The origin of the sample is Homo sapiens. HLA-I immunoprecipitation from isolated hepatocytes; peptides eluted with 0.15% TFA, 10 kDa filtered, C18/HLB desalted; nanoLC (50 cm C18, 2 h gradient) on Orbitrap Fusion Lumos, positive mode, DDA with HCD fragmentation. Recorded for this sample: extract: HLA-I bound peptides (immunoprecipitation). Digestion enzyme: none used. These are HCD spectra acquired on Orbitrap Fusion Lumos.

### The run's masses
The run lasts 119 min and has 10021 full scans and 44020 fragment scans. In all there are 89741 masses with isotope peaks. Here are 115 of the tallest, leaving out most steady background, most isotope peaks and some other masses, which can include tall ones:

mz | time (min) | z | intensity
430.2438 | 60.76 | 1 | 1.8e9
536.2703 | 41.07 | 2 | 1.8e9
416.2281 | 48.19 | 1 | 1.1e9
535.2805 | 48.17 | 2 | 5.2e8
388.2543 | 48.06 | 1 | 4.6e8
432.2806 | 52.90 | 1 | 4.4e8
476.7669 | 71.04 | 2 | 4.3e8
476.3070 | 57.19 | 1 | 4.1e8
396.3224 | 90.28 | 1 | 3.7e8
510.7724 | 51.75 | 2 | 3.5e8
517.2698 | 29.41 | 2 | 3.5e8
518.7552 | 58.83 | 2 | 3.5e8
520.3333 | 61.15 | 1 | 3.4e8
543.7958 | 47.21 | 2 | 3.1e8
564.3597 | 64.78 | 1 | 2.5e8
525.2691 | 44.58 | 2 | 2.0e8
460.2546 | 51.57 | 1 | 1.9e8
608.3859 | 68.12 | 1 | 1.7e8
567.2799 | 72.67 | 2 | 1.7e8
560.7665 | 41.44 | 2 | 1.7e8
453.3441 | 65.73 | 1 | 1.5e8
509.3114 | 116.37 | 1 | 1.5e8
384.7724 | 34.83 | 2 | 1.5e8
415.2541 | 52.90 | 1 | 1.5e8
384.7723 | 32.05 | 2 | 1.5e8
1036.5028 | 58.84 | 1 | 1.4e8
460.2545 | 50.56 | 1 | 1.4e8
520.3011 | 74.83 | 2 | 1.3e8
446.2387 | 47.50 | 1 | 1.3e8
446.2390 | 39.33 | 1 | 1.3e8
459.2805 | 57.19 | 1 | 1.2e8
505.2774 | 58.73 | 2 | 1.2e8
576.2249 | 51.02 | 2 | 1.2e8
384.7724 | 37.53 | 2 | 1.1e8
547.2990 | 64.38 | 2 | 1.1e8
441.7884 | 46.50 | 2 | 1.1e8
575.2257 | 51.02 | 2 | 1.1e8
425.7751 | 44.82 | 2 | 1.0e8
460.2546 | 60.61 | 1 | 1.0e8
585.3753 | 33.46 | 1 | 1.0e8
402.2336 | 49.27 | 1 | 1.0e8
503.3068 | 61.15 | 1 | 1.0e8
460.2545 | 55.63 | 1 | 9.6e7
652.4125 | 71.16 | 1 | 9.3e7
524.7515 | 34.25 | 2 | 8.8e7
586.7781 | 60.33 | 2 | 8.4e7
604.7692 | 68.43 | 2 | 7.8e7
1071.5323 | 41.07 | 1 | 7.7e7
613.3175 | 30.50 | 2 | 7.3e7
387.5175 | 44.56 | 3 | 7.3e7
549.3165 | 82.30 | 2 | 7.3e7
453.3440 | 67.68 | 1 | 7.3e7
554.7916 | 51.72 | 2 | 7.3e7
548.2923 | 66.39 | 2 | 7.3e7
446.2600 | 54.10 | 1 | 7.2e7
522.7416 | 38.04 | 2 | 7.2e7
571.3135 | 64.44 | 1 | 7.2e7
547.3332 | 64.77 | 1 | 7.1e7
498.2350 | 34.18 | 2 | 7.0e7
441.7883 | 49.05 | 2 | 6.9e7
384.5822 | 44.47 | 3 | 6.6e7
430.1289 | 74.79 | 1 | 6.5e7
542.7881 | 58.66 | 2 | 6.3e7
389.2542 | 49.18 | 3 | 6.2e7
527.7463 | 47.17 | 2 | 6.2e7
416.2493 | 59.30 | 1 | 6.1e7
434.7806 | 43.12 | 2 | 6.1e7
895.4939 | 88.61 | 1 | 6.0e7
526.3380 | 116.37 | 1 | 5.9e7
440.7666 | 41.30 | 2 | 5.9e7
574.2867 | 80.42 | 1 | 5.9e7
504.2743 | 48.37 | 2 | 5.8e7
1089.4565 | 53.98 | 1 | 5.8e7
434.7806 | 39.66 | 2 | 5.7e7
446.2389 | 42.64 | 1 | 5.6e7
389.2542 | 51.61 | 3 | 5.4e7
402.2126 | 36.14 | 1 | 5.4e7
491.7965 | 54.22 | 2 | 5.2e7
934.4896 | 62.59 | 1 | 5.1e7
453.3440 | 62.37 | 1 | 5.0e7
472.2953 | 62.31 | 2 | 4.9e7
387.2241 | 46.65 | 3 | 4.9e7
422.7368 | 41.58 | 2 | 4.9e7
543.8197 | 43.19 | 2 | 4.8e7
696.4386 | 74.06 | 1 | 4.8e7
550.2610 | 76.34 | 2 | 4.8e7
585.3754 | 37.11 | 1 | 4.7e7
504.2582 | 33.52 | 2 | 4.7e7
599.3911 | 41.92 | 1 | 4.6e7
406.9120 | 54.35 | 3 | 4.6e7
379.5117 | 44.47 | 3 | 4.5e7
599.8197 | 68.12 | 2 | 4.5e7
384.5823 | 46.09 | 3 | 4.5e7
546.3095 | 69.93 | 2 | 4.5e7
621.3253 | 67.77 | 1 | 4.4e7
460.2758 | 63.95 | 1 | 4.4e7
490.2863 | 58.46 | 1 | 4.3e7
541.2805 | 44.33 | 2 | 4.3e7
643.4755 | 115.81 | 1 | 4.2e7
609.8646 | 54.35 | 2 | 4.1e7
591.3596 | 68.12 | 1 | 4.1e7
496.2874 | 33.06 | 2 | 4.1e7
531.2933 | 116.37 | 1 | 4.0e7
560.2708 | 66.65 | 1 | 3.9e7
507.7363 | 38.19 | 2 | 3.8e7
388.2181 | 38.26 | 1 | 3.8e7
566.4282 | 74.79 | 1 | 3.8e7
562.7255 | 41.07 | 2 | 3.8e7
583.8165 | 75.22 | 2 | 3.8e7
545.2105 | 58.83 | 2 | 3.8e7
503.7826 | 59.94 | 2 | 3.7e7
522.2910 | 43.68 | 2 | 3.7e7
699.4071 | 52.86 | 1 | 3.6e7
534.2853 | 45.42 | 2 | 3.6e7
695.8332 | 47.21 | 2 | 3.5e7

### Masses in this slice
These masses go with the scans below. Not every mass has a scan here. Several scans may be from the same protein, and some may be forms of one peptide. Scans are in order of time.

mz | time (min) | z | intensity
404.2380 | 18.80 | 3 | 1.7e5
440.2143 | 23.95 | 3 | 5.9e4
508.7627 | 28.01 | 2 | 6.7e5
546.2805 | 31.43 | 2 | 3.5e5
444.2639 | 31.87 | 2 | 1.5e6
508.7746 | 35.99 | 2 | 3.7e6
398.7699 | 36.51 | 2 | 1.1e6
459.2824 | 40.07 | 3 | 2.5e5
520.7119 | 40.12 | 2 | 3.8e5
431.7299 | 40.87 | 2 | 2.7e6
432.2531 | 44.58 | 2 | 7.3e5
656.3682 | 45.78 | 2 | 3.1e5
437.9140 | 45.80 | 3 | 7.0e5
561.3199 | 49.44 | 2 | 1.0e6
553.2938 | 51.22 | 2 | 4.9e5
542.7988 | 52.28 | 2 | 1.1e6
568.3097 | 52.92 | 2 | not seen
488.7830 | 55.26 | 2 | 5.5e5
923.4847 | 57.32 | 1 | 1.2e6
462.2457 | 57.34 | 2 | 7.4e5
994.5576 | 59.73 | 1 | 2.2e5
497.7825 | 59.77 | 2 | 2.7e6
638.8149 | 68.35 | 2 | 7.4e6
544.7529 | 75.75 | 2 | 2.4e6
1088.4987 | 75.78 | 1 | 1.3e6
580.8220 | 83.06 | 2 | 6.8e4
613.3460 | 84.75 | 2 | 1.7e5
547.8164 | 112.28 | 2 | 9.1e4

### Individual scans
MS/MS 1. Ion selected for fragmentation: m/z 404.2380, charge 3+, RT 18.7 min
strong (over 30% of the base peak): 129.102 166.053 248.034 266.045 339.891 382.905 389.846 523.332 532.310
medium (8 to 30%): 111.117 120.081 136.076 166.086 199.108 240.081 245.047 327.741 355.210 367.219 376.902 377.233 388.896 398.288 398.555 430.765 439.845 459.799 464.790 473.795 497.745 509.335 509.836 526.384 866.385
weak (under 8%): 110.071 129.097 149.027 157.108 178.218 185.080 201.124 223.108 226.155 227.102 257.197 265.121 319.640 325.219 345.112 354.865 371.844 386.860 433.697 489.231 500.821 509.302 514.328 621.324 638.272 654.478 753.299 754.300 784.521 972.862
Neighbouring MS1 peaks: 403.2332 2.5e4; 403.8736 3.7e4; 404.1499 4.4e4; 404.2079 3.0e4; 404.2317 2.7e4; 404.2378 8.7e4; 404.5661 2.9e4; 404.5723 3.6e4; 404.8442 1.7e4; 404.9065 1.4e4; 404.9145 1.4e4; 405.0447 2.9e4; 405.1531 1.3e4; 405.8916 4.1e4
Likeliest peptide: RLKKKEYVM(ox) (confidence 0.99)
From: CREB/ATF bZIP transcription factor (CREBZF, Q9NS37)
Peak labels: 382.905 = parent-CH4SO+++, 523.332 = b8++, 166.053 = y1, 136.076 = immonium Y, 473.795 = b7++, 398.288 = b3, 526.384 = b4, 464.790 = b7-H2O++, 327.741 = b5++, 265.121 = y2, 201.124 = y2-CH4SO, 621.324 = y5-CH4SO, 514.328 = b8-H2O++, 654.478 = b5

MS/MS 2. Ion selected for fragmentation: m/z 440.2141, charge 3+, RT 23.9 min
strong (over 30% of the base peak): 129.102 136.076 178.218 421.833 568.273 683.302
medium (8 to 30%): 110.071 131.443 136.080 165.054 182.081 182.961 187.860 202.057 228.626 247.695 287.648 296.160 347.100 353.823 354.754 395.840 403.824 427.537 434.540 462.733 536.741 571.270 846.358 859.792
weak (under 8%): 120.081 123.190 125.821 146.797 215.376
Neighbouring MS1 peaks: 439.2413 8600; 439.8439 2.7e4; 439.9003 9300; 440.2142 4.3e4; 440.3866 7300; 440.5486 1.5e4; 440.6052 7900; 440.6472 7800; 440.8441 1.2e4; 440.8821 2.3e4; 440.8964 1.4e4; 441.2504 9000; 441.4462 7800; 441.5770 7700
Likeliest peptide: KKTDYDTREY (confidence 0.99)
From: E3 ubiquitin-protein ligase RBBP6 (RBBP6, Q7Z6E9)
Peak labels: 568.273 = y4, 683.302 = y5, 136.076 = immonium Y, 129.102 = b2++, 182.081 = y1, 846.358 = y6, 228.626 = b4-NH3++, 434.540 = parent-NH3+++

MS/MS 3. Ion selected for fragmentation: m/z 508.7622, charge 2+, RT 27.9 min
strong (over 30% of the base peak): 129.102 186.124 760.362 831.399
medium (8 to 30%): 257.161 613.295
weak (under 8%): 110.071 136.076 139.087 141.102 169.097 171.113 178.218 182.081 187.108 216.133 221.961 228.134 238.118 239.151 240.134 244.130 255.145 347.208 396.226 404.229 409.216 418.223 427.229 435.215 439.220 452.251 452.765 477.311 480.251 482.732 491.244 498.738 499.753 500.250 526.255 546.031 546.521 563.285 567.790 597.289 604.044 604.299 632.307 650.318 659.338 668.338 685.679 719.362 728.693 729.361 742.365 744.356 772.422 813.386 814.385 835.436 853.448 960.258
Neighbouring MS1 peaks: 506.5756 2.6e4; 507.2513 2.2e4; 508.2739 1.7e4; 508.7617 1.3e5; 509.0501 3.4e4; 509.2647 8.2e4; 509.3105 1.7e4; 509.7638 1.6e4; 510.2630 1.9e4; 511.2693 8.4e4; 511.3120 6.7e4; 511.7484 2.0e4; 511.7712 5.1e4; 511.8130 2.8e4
Likeliest peptide: GKAFSRSTY (confidence 0.99)
From: Zinc finger protein 627 (ZNF627, Q7L945) (or a close relative)
Peak labels: 831.399 = y7, 760.362 = y6, 186.124 = b2, 613.295 = y5, 257.161 = b3, 239.151 = b3-H2O, 169.097 = b2-NH3, 500.250 = parent-NH3++, 136.076 = immonium Y, 480.251 = y8++, 418.223 = b8++, 182.081 = y1, 404.229 = b4, 813.386 = y7-H2O, 835.436 = b8, 409.216 = b8-H2O++, 240.134 = b3-NH3, 347.208 = int KAF, 499.753 = parent-H2O++

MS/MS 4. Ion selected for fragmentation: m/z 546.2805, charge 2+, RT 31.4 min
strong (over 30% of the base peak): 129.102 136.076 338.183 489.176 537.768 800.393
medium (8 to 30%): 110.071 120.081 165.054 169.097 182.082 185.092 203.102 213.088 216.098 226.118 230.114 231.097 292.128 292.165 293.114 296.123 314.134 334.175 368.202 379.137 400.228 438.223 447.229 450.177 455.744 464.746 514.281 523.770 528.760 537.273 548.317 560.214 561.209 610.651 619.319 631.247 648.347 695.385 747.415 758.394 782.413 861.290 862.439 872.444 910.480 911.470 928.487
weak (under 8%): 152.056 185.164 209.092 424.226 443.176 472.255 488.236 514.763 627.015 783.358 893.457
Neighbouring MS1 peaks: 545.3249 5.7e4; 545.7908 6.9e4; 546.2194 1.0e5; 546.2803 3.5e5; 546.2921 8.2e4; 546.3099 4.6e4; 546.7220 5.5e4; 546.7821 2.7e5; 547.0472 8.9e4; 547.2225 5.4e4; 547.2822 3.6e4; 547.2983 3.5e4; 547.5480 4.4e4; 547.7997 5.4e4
Likeliest peptide: YKKQFSQY (confidence 0.99)
From: Large ribosomal subunit protein uL18 (RPL5, P46777)
Peak labels: 136.076 = immonium Y, 800.393 = y6, 537.768 = parent-NH3++, 464.746 = y7++, 182.082 = y1, 455.744 = b7++, 928.487 = y7, 910.480 = b7, 120.081 = immonium F, 293.114 = y2-NH3, 548.317 = b4, 292.165 = b2, 695.385 = b5, 537.273 = parent-H2O++, 447.229 = b7-NH3++, 782.413 = b6, 292.128 = y2-H2O, 911.470 = y7-NH3, 783.358 = y6-NH3, 893.457 = b7-NH3

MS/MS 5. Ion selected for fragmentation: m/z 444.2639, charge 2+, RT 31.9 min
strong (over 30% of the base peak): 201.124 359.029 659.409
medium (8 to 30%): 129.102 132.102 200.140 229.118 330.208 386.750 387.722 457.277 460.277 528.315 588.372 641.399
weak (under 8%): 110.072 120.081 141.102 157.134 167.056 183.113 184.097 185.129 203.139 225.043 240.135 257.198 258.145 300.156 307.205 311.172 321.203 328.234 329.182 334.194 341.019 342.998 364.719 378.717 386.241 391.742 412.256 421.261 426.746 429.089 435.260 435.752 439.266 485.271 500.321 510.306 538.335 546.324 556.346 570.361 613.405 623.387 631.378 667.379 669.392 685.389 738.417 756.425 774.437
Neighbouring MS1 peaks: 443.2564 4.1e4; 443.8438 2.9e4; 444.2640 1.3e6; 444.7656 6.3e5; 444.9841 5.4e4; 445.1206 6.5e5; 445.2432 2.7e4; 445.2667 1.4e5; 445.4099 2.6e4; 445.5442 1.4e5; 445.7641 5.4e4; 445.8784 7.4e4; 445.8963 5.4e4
Likeliest peptide: DLAKKEAL (confidence 0.99)
From: Chromodomain-helicase-DNA-binding protein 1 (CHD1, O14646)
Peak labels: 201.124 = a2, 659.409 = y6, 229.118 = b2, 588.372 = y5, 386.750 = y7++, 330.208 = y6++, 460.277 = y4, 457.277 = int AKKE, 132.102 = y1, 641.399 = y6-H2O, 200.140 = int AK, 435.752 = parent-NH3++, 756.425 = b7, 685.389 = b6, 203.139 = y2, 378.717 = b7++, 435.260 = parent-H2O++, 321.203 = y6-H2O++, 570.361 = y5-H2O, 328.234 = int AKK, 667.379 = b6-H2O, 257.198 = int KK, 240.135 = int KE-H2O, 300.156 = b3, 556.346 = b5, 329.182 = int KEA, 185.129 = y2-H2O, 334.194 = b6-H2O++, 386.241 = int KKE, 738.417 = b7-H2O, 538.335 = b5-H2O, 311.172 = int KEA-H2O, 258.145 = int KE

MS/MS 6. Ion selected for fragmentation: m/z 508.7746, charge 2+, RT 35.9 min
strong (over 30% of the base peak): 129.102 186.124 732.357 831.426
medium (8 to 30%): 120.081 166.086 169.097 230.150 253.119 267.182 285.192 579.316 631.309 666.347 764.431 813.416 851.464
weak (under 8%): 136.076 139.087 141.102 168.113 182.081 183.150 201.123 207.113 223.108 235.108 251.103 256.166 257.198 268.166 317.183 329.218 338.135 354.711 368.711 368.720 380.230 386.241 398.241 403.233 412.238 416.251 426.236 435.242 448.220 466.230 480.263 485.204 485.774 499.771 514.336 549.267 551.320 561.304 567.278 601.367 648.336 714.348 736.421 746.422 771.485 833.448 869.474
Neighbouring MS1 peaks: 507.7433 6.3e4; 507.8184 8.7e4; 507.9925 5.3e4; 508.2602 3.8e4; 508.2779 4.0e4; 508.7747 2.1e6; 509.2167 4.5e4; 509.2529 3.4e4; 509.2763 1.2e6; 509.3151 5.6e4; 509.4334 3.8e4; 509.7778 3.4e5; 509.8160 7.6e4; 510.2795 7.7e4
Likeliest peptide: GKVTKSYSF (confidence 0.99)
From: Nicotinamide phosphoribosyltransferase (NAMPT, P43490)
Peak labels: 831.426 = y7, 186.124 = b2, 732.357 = y6, 166.086 = y1, 253.119 = y2, 285.192 = b3, 267.182 = b3-H2O, 631.309 = y5, 120.081 = immonium F, 851.464 = b8, 169.097 = b2-NH3, 813.416 = y7-H2O, 764.431 = b7, 230.150 = int TK, 386.241 = b4, 136.076 = immonium Y, 499.771 = parent-H2O++, 416.251 = int VTKS, 329.218 = int KVT, 714.348 = y6-H2O, 251.103 = int SY, 833.448 = b8-H2O, 223.108 = int SY-CO, 601.367 = b6, 466.230 = int KSYS, 480.263 = y8++, 514.336 = b5, 235.108 = y2-H2O, 426.236 = b8++, 257.198 = a3, 746.422 = b7-H2O, 338.135 = int SYS, 201.123 = int VT, 317.183 = int TKS, 485.204 = y4-H2O, 268.166 = b3-NH3, 168.113 = b2-H2O

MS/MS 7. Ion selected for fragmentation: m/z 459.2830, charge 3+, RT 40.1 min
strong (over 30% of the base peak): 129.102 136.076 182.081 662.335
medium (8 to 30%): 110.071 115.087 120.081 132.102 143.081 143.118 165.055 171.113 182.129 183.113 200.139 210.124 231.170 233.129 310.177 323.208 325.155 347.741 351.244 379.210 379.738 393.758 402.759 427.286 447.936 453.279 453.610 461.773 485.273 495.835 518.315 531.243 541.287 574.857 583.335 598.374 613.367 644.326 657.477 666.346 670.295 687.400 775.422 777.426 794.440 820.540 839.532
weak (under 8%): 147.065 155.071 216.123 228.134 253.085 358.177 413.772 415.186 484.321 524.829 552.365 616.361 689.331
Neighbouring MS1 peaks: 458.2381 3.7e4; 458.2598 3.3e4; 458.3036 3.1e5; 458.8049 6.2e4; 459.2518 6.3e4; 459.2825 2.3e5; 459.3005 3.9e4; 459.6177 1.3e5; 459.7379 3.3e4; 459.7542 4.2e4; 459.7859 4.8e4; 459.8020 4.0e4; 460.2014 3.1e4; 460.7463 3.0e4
Likeliest peptide: QVILKKGDIAKY (confidence 0.99)
From: Espin (ESPN, B1AK53)
Peak labels: 136.076 = immonium Y, 182.081 = y1, 453.610 = parent-NH3+++, 200.139 = a2, 453.279 = parent-H2O+++, 210.124 = b2-H2O, 794.440 = y7, 666.346 = y6, 310.177 = y2, 518.315 = y9++, 323.208 = b3-H2O, 574.857 = y10++, 461.773 = y8++, 228.134 = b2, 524.829 = b10-H2O++

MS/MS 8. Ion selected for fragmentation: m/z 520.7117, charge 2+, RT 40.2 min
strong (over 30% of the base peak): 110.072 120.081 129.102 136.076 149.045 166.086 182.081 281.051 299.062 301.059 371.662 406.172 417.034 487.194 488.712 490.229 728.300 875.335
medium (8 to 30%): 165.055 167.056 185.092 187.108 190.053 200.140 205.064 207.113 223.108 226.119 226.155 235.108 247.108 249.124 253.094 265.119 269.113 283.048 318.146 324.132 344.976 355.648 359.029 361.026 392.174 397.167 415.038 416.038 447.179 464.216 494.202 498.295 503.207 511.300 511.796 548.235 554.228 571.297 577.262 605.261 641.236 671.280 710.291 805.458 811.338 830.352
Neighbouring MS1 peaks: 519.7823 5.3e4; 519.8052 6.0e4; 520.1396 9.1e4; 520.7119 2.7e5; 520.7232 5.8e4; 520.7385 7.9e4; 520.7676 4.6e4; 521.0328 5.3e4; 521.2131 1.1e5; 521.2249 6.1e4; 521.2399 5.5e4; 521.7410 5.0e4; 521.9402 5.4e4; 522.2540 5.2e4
Likeliest peptide: YAHDPSGM(ox)F (confidence 0.99)
From: Tensin-1 (TNS1, Q9HBL0)
Peak labels: 728.300 = b7, 120.081 = immonium F, 136.076 = immonium Y, 166.086 = y1, 487.194 = b4, 488.712 = parent-CH4SO++, 875.335 = b8, 490.229 = y5-CH4SO, 110.072 = immonium H, 811.338 = b8-CH4SO, 249.124 = y2-CH4SO, 207.113 = a2, 671.280 = b6, 235.108 = b2, 554.228 = y5, 710.291 = b7-H2O, 355.648 = b7-H2O++, 324.132 = int AHD

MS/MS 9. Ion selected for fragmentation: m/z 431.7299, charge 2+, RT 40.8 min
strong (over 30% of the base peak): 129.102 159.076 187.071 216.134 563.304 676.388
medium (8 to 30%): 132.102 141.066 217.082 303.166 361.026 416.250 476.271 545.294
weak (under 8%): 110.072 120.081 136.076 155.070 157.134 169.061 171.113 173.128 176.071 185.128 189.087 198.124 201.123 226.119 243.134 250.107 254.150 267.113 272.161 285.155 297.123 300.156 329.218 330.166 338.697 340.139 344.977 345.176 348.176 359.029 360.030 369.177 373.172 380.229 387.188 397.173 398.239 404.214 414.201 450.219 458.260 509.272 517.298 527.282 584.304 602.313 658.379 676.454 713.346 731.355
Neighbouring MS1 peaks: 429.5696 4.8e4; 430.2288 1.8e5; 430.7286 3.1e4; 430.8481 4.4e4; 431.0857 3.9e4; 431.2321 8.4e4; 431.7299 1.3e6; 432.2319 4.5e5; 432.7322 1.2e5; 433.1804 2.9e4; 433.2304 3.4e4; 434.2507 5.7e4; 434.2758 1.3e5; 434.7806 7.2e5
Likeliest peptide: DAISKSEL (confidence 0.99)
From: Septin-6 (SEPTIN6, Q14141)
Peak labels: 563.304 = y5, 159.076 = a2, 216.134 = int SK, 187.071 = b2, 676.388 = y6, 476.271 = y4, 545.294 = y5-H2O, 217.082 = int SE, 132.102 = y1, 416.250 = int ISKS, 303.166 = int SKS, 329.218 = int ISK, 198.124 = int SK-H2O, 157.134 = int AI-CO, 285.155 = int SKS-H2O, 658.379 = y6-H2O, 348.176 = y3, 713.346 = b7-H2O, 300.156 = b3, 189.087 = int SE-CO, 201.123 = int IS, 338.697 = y6++, 458.260 = y4-H2O, 330.166 = y3-H2O, 173.128 = int IS-CO, 243.134 = y2-H2O, 731.355 = b7, 345.176 = int KSE, 185.128 = int AI, 387.188 = b4, 602.313 = b6, 272.161 = a3, 169.061 = b2-H2O, 584.304 = b6-H2O, 369.177 = b4-H2O

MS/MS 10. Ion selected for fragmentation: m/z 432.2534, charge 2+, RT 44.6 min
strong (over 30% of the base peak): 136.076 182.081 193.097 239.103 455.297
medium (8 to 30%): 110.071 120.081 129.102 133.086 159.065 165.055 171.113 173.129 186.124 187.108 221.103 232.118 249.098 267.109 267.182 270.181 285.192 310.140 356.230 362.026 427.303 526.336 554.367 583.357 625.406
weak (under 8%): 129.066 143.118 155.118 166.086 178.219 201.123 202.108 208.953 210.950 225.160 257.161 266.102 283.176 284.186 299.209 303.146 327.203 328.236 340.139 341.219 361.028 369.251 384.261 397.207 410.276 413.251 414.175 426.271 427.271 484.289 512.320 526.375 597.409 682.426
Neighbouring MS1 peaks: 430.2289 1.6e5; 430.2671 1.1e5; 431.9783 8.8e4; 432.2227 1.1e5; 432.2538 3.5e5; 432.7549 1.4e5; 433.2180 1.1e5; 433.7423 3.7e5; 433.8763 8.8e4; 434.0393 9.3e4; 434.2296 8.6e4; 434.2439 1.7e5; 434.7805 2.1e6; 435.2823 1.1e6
Likeliest peptide: GKVAVVAGY (confidence 0.99)
From: Adenosylhomocysteinase (AHCY, P23526)
Peak labels: 182.081 = y1, 239.103 = y2, 136.076 = immonium Y, 455.297 = b5, 554.367 = b6, 356.230 = b4, 171.113 = int VA, 270.181 = int VAV, 310.140 = y3, 186.124 = b2, 267.182 = b3-H2O, 285.192 = b3, 427.303 = a5, 625.406 = b7, 327.203 = int VVAG, 341.219 = int AVVA, 299.209 = int KVA, 682.426 = b8, 143.118 = int VA-CO, 369.251 = int VAVV, 597.409 = a7, 129.066 = int AG, 526.375 = a6, 328.236 = a4

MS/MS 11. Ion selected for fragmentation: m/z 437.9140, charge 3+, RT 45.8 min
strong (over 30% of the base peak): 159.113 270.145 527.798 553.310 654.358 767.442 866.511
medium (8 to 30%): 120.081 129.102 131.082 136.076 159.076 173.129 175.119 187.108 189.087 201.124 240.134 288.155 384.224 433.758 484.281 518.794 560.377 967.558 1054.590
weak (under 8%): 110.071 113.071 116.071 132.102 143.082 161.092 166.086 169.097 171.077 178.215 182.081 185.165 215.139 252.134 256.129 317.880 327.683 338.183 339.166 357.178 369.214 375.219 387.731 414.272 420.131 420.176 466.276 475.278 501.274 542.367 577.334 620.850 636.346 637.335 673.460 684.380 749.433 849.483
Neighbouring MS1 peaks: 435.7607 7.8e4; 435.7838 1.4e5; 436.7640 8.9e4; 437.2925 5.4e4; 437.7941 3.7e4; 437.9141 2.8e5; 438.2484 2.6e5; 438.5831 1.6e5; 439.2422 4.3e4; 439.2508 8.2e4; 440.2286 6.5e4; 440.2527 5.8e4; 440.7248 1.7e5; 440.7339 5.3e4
Likeliest peptide: ASVSTVLTSKYR (confidence 0.99)
From: Hemoglobin subunit alpha (HBA1, P69905) (or a close relative)
Peak labels: 767.442 = y6, 654.358 = y5, 527.798 = y9++, 866.511 = y7, 270.145 = int VST-H2O, 159.113 = int SV-CO, 553.310 = y4, 173.129 = int TV-CO, 1054.590 = y9, 131.082 = a2, 201.124 = int TV, 159.076 = b2, 384.224 = y6++, 433.758 = y7++, 187.108 = int SV, 967.558 = y8, 189.087 = int ST, 484.281 = y8++, 288.155 = int VST, 240.134 = b3-H2O, 518.794 = y9-H2O++, 175.119 = y1, 136.076 = immonium Y, 577.334 = y10++, 171.077 = int ST-H2O, 338.183 = y2, 327.683 = y5++, 749.433 = y6-H2O, 169.097 = int SV-H2O, 475.278 = y8-H2O++, 620.850 = y11++, 466.276 = y3, 161.092 = int ST-CO, 636.346 = y5-H2O, 637.335 = y5-NH3, 215.139 = int LT, 849.483 = y7-NH3, 375.219 = y6-H2O++

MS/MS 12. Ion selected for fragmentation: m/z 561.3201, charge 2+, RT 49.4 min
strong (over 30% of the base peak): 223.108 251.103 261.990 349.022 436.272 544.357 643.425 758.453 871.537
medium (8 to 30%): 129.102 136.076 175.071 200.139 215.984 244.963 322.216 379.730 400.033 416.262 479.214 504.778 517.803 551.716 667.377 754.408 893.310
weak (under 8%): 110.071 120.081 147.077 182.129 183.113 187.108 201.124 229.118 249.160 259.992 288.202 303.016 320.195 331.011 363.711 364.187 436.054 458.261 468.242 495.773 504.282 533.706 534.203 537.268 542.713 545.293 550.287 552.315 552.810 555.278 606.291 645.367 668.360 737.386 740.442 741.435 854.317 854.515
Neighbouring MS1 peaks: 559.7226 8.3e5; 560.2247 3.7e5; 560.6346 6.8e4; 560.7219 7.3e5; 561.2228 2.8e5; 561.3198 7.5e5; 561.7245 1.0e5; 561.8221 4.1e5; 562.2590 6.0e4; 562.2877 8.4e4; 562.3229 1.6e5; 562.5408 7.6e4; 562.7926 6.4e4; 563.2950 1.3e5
Likeliest peptide: SYLDVKQRL (confidence 0.99)
From: ATP-binding cassette sub-family E member 1 (ABCE1, P61221)
Peak labels: 223.108 = a2, 758.453 = y6, 871.537 = y7, 251.103 = b2, 436.272 = y7++, 643.425 = y5, 544.357 = y4, 379.730 = y6++, 416.262 = y3, 322.216 = y5++, 479.214 = b4, 517.803 = y8++, 136.076 = immonium Y, 495.773 = b8++, 288.202 = y2, 364.187 = b3, 552.810 = parent-NH3++, 201.124 = int LD-CO, 740.442 = y6-H2O, 552.315 = parent-H2O++, 854.515 = y7-NH3, 229.118 = int LD

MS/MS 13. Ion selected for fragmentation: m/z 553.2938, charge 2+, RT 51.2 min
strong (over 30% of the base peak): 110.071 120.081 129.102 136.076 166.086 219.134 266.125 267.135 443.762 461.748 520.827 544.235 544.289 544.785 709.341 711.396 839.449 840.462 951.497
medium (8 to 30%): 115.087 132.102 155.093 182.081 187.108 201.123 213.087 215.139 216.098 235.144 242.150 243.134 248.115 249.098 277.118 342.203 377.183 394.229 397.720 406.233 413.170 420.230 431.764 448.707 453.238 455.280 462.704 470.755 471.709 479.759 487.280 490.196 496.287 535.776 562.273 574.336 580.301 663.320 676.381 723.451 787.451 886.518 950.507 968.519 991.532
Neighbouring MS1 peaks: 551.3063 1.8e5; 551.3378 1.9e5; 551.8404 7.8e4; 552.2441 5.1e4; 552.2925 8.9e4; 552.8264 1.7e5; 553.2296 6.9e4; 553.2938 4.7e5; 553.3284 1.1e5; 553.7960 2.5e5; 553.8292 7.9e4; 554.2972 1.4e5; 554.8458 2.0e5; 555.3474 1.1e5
Likeliest peptide: HQGKFLQTF (confidence 0.99)
From: NUAK family SNF1-like kinase 2 (NUAK2, Q9H093)
Peak labels: 110.071 = immonium H, 267.135 = y2, 840.462 = y7, 120.081 = immonium F, 266.125 = b2, 166.086 = y1, 461.748 = b8-H2O++, 951.497 = y8-NH3, 544.785 = parent-NH3++, 839.449 = b7, 711.396 = b6, 544.289 = parent-H2O++, 249.098 = b2-NH3, 377.183 = y3-H2O, 580.301 = b5-H2O, 950.507 = y8-H2O, 420.230 = b7++, 968.519 = y8, 242.150 = int LQ, 470.755 = b8++, 248.115 = b2-H2O

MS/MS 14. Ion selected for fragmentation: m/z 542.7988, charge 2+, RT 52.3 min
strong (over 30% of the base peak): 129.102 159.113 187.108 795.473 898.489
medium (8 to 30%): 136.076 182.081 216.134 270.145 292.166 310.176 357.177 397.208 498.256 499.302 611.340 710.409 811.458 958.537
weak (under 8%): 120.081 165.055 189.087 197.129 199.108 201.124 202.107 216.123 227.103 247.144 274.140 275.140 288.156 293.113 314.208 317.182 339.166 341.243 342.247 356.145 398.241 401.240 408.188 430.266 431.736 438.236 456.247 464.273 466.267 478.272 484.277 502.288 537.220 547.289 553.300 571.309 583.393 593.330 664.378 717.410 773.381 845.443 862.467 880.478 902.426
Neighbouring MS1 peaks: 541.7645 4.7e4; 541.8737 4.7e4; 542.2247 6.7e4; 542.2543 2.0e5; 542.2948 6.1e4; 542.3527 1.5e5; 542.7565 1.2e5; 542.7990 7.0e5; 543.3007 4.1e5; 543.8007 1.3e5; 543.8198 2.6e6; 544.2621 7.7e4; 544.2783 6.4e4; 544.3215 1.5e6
Likeliest peptide: SVSTVLTSKY (confidence 0.99)
From: Hemoglobin subunit alpha (HBA1, P69905) (or a close relative)
Peak labels: 159.113 = a2, 898.489 = y8, 187.108 = b2, 611.340 = y5, 182.081 = y1, 498.256 = y4, 710.409 = y6, 136.076 = immonium Y, 216.134 = int SK, 397.208 = y3, 811.458 = y7, 310.176 = y2, 357.177 = b4-H2O, 292.166 = y2-H2O, 270.145 = int VST-H2O, 880.478 = y8-H2O, 456.247 = b5-H2O, 317.182 = int TSK, 401.240 = int STVL, 274.140 = b3, 288.156 = int VST, 201.124 = int TV, 189.087 = int ST, 430.266 = int LTSK, 314.208 = int TVL, 593.330 = y5-H2O
Likely also present: FKVGDPEEY (2+, m/z 542.25): 537.220 = y4, 547.289 = b5, 773.381 = b7, 902.426 = b8

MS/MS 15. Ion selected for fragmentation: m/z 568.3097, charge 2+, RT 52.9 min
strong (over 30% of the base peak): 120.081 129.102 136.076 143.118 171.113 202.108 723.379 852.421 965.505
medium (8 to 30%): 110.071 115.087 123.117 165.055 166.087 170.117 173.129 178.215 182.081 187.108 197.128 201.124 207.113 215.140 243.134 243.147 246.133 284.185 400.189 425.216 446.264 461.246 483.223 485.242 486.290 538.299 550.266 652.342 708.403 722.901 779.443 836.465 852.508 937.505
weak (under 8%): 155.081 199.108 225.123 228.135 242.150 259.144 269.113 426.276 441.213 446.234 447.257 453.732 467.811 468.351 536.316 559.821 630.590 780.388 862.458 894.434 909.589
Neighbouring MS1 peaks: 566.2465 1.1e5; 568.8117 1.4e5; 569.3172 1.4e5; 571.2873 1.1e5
Likeliest peptide: AVIEANIRSY (confidence 0.99)
From: Armadillo repeat-containing X-linked protein 5 (ARMCX5, Q6P1M9)
Peak labels: 852.421 = y7, 723.379 = y6, 965.505 = y8, 143.118 = a2, 136.076 = immonium Y, 171.113 = b2, 652.342 = y5, 937.505 = b9-NH3, 215.140 = int IE-CO, 243.134 = int IE, 182.081 = y1, 538.299 = y4, 425.216 = y3, 228.135 = int NI, 225.123 = int IE-H2O, 269.113 = y2

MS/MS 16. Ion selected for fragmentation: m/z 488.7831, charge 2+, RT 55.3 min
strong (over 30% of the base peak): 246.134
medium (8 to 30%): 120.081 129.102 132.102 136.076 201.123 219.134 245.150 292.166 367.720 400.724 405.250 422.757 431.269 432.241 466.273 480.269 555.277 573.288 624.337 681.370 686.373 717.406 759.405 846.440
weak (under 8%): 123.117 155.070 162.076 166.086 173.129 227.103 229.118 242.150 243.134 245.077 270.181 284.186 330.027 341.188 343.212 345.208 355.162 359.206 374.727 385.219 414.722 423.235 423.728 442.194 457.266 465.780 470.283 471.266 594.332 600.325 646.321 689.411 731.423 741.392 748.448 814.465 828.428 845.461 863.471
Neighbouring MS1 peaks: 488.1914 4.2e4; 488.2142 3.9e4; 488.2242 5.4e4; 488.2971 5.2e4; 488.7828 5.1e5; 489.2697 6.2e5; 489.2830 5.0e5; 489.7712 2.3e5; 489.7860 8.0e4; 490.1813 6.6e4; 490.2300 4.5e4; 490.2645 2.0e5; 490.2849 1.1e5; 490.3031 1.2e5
Likeliest peptide: DIRKGFQL (confidence 0.95)
From: Inverted formin-2 (INF2, Q27J81)
Peak labels: 120.081 = immonium F, 431.269 = y7++, 201.123 = a2, 480.269 = parent-NH3++, 132.102 = y1, 717.406 = b6, 422.757 = y7-NH3++, 414.722 = b7-NH3++, 689.411 = a6, 242.150 = y2-H2O, 243.134 = y2-NH3, 374.727 = y6++, 731.423 = y6-NH3, 748.448 = y6, 845.461 = b7, 385.219 = b3, 359.206 = b6++, 229.118 = b2, 423.235 = b7++

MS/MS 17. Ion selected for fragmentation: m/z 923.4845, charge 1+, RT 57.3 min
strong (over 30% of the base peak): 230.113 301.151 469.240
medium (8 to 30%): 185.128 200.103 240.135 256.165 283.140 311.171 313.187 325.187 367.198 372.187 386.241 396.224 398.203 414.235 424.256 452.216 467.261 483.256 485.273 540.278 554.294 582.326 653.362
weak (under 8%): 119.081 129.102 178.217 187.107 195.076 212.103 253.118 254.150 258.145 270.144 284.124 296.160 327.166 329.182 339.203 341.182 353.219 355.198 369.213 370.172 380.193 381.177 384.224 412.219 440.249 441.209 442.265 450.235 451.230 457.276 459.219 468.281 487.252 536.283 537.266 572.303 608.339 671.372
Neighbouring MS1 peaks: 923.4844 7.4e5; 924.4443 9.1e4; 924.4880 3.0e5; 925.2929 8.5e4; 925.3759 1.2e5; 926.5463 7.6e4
Likeliest peptide: TQALASVAY (confidence 0.99)
From: ABI gene family member 3 (ABI3, Q9P2A4)
Peak labels: 301.151 = b3, 230.113 = b2, 414.235 = b4, 467.261 = b5-H2O, 554.294 = b6-H2O, 256.165 = int ALA, 485.273 = b5, 396.224 = b4-H2O, 240.135 = int ASV-H2O, 386.241 = a4, 653.362 = b7-H2O, 313.187 = int QAL, 329.182 = int ASVA, 384.224 = int QALA, 253.118 = y2, 258.145 = int ASV, 457.276 = a5, 572.303 = b6, 671.372 = b7

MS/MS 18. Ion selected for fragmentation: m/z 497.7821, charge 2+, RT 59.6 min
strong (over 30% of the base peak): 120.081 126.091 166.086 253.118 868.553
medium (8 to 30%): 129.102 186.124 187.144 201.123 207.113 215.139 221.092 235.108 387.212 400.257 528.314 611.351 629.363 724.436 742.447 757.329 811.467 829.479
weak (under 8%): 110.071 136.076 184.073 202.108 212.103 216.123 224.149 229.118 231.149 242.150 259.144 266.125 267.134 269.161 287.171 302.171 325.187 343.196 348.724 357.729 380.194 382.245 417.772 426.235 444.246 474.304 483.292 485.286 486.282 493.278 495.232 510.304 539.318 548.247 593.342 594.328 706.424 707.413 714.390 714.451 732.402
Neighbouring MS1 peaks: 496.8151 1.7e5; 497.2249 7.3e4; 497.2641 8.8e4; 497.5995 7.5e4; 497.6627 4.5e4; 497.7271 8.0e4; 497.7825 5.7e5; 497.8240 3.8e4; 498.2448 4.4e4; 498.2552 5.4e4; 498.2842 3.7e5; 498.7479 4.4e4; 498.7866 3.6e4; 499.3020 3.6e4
Likeliest peptide: GKTIQTISF (confidence 0.99)
From: Chromodomain-helicase-DNA-binding protein 1 (CHD1, O14646) (or a close relative)
Peak labels: 166.086 = y1, 253.118 = y2, 120.081 = immonium F, 629.363 = b6, 611.351 = b6-H2O, 724.436 = b7-H2O, 187.144 = int TI-CO, 742.447 = b7, 186.124 = b2, 528.314 = b5, 400.257 = b4, 201.123 = int IS, 215.139 = int TI, 235.108 = y2-H2O, 829.479 = b8, 811.467 = b8-H2O, 343.196 = int TIQ, 325.187 = int TIQ-H2O, 287.171 = b3, 382.245 = b4-H2O, 444.246 = int TIQT, 510.304 = b5-H2O, 714.451 = a7, 302.171 = int TIS, 242.150 = int IQ, 269.161 = b3-H2O

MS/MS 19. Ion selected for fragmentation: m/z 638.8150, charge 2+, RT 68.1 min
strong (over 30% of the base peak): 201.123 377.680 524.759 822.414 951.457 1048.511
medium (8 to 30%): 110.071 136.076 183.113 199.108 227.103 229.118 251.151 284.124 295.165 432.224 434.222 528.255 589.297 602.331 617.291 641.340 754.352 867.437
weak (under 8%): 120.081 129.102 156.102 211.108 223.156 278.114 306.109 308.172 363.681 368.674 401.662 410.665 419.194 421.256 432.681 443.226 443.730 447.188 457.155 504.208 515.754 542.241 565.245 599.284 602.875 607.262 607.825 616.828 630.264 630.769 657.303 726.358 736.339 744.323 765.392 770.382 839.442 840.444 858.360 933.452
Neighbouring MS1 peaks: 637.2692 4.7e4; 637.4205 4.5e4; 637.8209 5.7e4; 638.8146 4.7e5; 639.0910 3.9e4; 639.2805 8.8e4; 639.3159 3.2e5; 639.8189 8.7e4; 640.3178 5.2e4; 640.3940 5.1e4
Likeliest peptide: EVPEGYGIHLY (confidence 0.99)
From: Complement C1s subcomponent (C1S, P09871)
Peak labels: 524.759 = y9++, 201.123 = a2, 822.414 = y7, 1048.511 = y9, 951.457 = y8, 199.108 = int PE-CO, 227.103 = int PE, 432.224 = y3, 110.071 = immonium H, 136.076 = immonium Y, 295.165 = y2, 617.291 = int PEGYGI, 602.331 = y5, 229.118 = b2, 251.151 = int IH, 284.124 = int PEG, 515.754 = y9-H2O++, 211.108 = b2-H2O, 933.452 = y8-H2O, 308.172 = int GIH, 765.392 = y6, 278.114 = int GYG, 421.256 = int GIHL, 447.188 = int PEGY, 504.208 = int PEGYG, 223.156 = int IH-CO

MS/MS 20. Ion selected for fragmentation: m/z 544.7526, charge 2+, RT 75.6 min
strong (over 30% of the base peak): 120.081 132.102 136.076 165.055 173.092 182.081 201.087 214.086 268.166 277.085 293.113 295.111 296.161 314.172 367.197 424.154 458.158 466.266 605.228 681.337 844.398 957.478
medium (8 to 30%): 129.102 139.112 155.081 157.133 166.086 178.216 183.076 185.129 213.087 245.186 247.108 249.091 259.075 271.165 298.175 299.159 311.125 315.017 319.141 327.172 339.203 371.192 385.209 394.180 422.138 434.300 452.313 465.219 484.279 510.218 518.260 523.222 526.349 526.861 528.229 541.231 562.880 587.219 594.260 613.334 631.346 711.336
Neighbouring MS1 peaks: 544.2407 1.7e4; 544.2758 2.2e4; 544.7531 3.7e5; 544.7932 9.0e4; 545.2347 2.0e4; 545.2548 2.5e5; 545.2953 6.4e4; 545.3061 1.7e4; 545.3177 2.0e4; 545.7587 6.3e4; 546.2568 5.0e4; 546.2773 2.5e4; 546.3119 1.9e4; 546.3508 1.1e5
Likeliest peptide: EAIAVFM(ox)EY (confidence 0.99)
From: Guanylate-binding protein 7 (GBP7, Q8N8V2)
Peak labels: 136.076 = immonium Y, 293.113 = y2-H2O, 182.081 = y1, 367.197 = b4-H2O, 296.161 = b3-H2O, 295.111 = int FM(ox), 424.154 = int FM(ox)E, 120.081 = immonium F, 605.228 = y4, 201.087 = b2, 458.158 = y3, 314.172 = b3, 277.085 = int M(ox)E, 173.092 = a2, 466.266 = b5-H2O, 183.076 = b2-H2O, 465.219 = int AVFM(ox), 385.209 = b4, 523.222 = int VFM(ox)E, 711.336 = y6-CH4SO, 541.231 = y4-CH4SO, 631.346 = b6, 394.180 = int VFM(ox), 613.334 = b6-H2O, 587.219 = y4-H2O, 311.125 = y2, 185.129 = int AI, 259.075 = int M(ox)E-H2O, 484.279 = b5, 157.133 = int AI-CO, 249.091 = int M(ox)E-CO

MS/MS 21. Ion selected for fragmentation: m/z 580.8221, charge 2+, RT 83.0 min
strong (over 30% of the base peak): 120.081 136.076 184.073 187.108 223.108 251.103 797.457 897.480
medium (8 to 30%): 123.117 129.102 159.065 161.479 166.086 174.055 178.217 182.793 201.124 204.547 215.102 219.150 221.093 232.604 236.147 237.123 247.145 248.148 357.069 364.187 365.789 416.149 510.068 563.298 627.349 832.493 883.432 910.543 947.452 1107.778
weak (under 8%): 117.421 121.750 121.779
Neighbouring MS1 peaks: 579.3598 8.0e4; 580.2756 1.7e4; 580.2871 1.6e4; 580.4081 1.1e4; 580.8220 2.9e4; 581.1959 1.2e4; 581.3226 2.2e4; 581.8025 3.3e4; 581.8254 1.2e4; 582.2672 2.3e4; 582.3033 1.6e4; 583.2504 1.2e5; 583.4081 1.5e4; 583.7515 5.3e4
Likeliest peptide: SYIGLKGLYF (confidence 0.99)
From: Membrane-associated transporter protein (SLC45A2, Q9UMX9)
Peak labels: 223.108 = a2, 120.081 = immonium F, 136.076 = immonium Y, 797.457 = y7, 251.103 = b2, 166.086 = y1, 627.349 = y5, 910.543 = y8, 832.493 = b8, 364.187 = b3

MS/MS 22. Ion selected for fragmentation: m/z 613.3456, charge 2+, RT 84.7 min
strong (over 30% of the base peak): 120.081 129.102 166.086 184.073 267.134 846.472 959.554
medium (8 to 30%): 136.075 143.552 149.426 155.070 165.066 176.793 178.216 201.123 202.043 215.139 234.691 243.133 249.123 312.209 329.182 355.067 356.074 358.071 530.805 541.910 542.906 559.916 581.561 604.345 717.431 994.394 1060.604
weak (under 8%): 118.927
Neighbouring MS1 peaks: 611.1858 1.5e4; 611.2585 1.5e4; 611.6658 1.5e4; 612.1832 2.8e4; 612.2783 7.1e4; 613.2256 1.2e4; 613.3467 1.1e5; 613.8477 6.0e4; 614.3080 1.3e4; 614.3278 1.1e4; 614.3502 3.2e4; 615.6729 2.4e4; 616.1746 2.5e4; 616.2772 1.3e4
Likeliest peptide: KFLSQLEITF (confidence 0.99)
From: ATP-binding cassette sub-family E member 1 (ABCE1, P61221)
Peak labels: 846.472 = b7, 267.134 = y2, 959.554 = b8, 166.086 = y1, 120.081 = immonium F, 1060.604 = b9, 215.139 = int IT, 604.345 = b5, 249.123 = y2-H2O, 530.805 = b9++, 329.182 = int LSQ, 717.431 = b6, 243.133 = int LE, 201.123 = int LS

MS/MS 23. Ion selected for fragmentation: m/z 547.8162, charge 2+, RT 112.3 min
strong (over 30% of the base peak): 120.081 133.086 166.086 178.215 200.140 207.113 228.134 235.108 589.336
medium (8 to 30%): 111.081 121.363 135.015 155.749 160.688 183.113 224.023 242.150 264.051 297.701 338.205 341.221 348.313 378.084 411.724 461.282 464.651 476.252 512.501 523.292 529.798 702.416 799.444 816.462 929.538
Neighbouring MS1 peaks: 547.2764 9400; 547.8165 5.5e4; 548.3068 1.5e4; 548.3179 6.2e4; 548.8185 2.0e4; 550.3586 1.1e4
Likeliest peptide: AYLQLLNLF (confidence 0.98)
From: COP9 signalosome complex subunit 7b (COPS7B, Q9H9Q2)
Peak labels: 166.086 = y1, 120.081 = immonium F, 235.108 = b2, 200.140 = int LN-CO, 228.134 = int LN, 207.113 = a2, 589.336 = b5, 242.150 = int LQ, 816.462 = b7, 341.221 = int LLN, 476.252 = b4, 702.416 = b6

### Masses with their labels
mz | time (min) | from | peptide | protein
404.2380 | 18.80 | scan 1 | RLKKKEYVM(ox) | CREBZF
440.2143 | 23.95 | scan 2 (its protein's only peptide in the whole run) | KKTDYDTREY | RBBP6 (rests on one peptide)
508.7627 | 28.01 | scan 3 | GKAFSRSTY | ZNF627 (or a close relative)
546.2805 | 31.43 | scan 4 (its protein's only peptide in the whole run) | YKKQFSQY | RPL5 (rests on one peptide)
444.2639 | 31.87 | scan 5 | DLAKKEAL | CHD1
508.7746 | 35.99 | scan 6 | GKVTKSYSF | NAMPT
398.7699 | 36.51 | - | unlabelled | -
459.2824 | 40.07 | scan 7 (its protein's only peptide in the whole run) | QVILKKGDIAKY | ESPN (rests on one peptide)
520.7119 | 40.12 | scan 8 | YAHDPSGM(ox)F | TNS1
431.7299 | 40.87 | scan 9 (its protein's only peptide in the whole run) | DAISKSEL | SEPTIN6 (rests on one peptide)
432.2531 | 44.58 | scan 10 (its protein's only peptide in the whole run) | GKVAVVAGY | AHCY (rests on one peptide)
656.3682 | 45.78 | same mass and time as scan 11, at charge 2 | ASVSTVLTSKYR | HBA1 (or a close relative)
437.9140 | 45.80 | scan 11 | ASVSTVLTSKYR | HBA1 (or a close relative)
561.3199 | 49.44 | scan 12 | SYLDVKQRL | ABCE1
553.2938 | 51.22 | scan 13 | HQGKFLQTF | NUAK2
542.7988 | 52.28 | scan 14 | SVSTVLTSKY | HBA1 (or a close relative)
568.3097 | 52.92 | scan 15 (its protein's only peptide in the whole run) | AVIEANIRSY | ARMCX5 (rests on one peptide)
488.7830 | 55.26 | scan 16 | DIRKGFQL | INF2
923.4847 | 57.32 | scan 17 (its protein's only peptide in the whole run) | TQALASVAY | ABI3 (rests on one peptide)
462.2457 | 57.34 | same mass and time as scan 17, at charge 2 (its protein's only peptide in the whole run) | TQALASVAY | ABI3 (rests on one peptide)
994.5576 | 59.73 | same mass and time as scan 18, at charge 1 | GKTIQTISF | CHD1 (or a close relative)
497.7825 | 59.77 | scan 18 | GKTIQTISF | CHD1 (or a close relative)
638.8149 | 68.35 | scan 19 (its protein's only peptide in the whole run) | EVPEGYGIHLY | C1S (rests on one peptide)
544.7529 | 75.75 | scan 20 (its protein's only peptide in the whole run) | EAIAVFM(ox)EY | GBP7 (rests on one peptide)
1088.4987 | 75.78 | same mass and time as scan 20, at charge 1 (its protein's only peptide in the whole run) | EAIAVFM(ox)EY | GBP7 (rests on one peptide)
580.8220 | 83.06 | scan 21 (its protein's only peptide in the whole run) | SYIGLKGLYF | SLC45A2 (rests on one peptide)
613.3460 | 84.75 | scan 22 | KFLSQLEITF | ABCE1
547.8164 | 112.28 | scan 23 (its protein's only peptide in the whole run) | AYLQLLNLF | COPS7B (rests on one peptide)

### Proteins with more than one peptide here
- Scans 5 and 18: 2 peptides of Chromodomain-helicase-DNA-binding protein 1 (CHD1, O14646). These scans cover residues 511-519 and 1316-1323 of its 1710 residues. 1 of the peptides could also come from a close relative.
- Scans 11 and 14: 2 peptides of Hemoglobin subunit alpha (HBA1, P69905). These scans cover residues 131-142 of its 142 residues.
- Scans 12 and 22: 2 peptides of ATP-binding cassette sub-family E member 1 (ABCE1, P61221). These scans cover residues 245-253 and 557-566 of its 599 residues.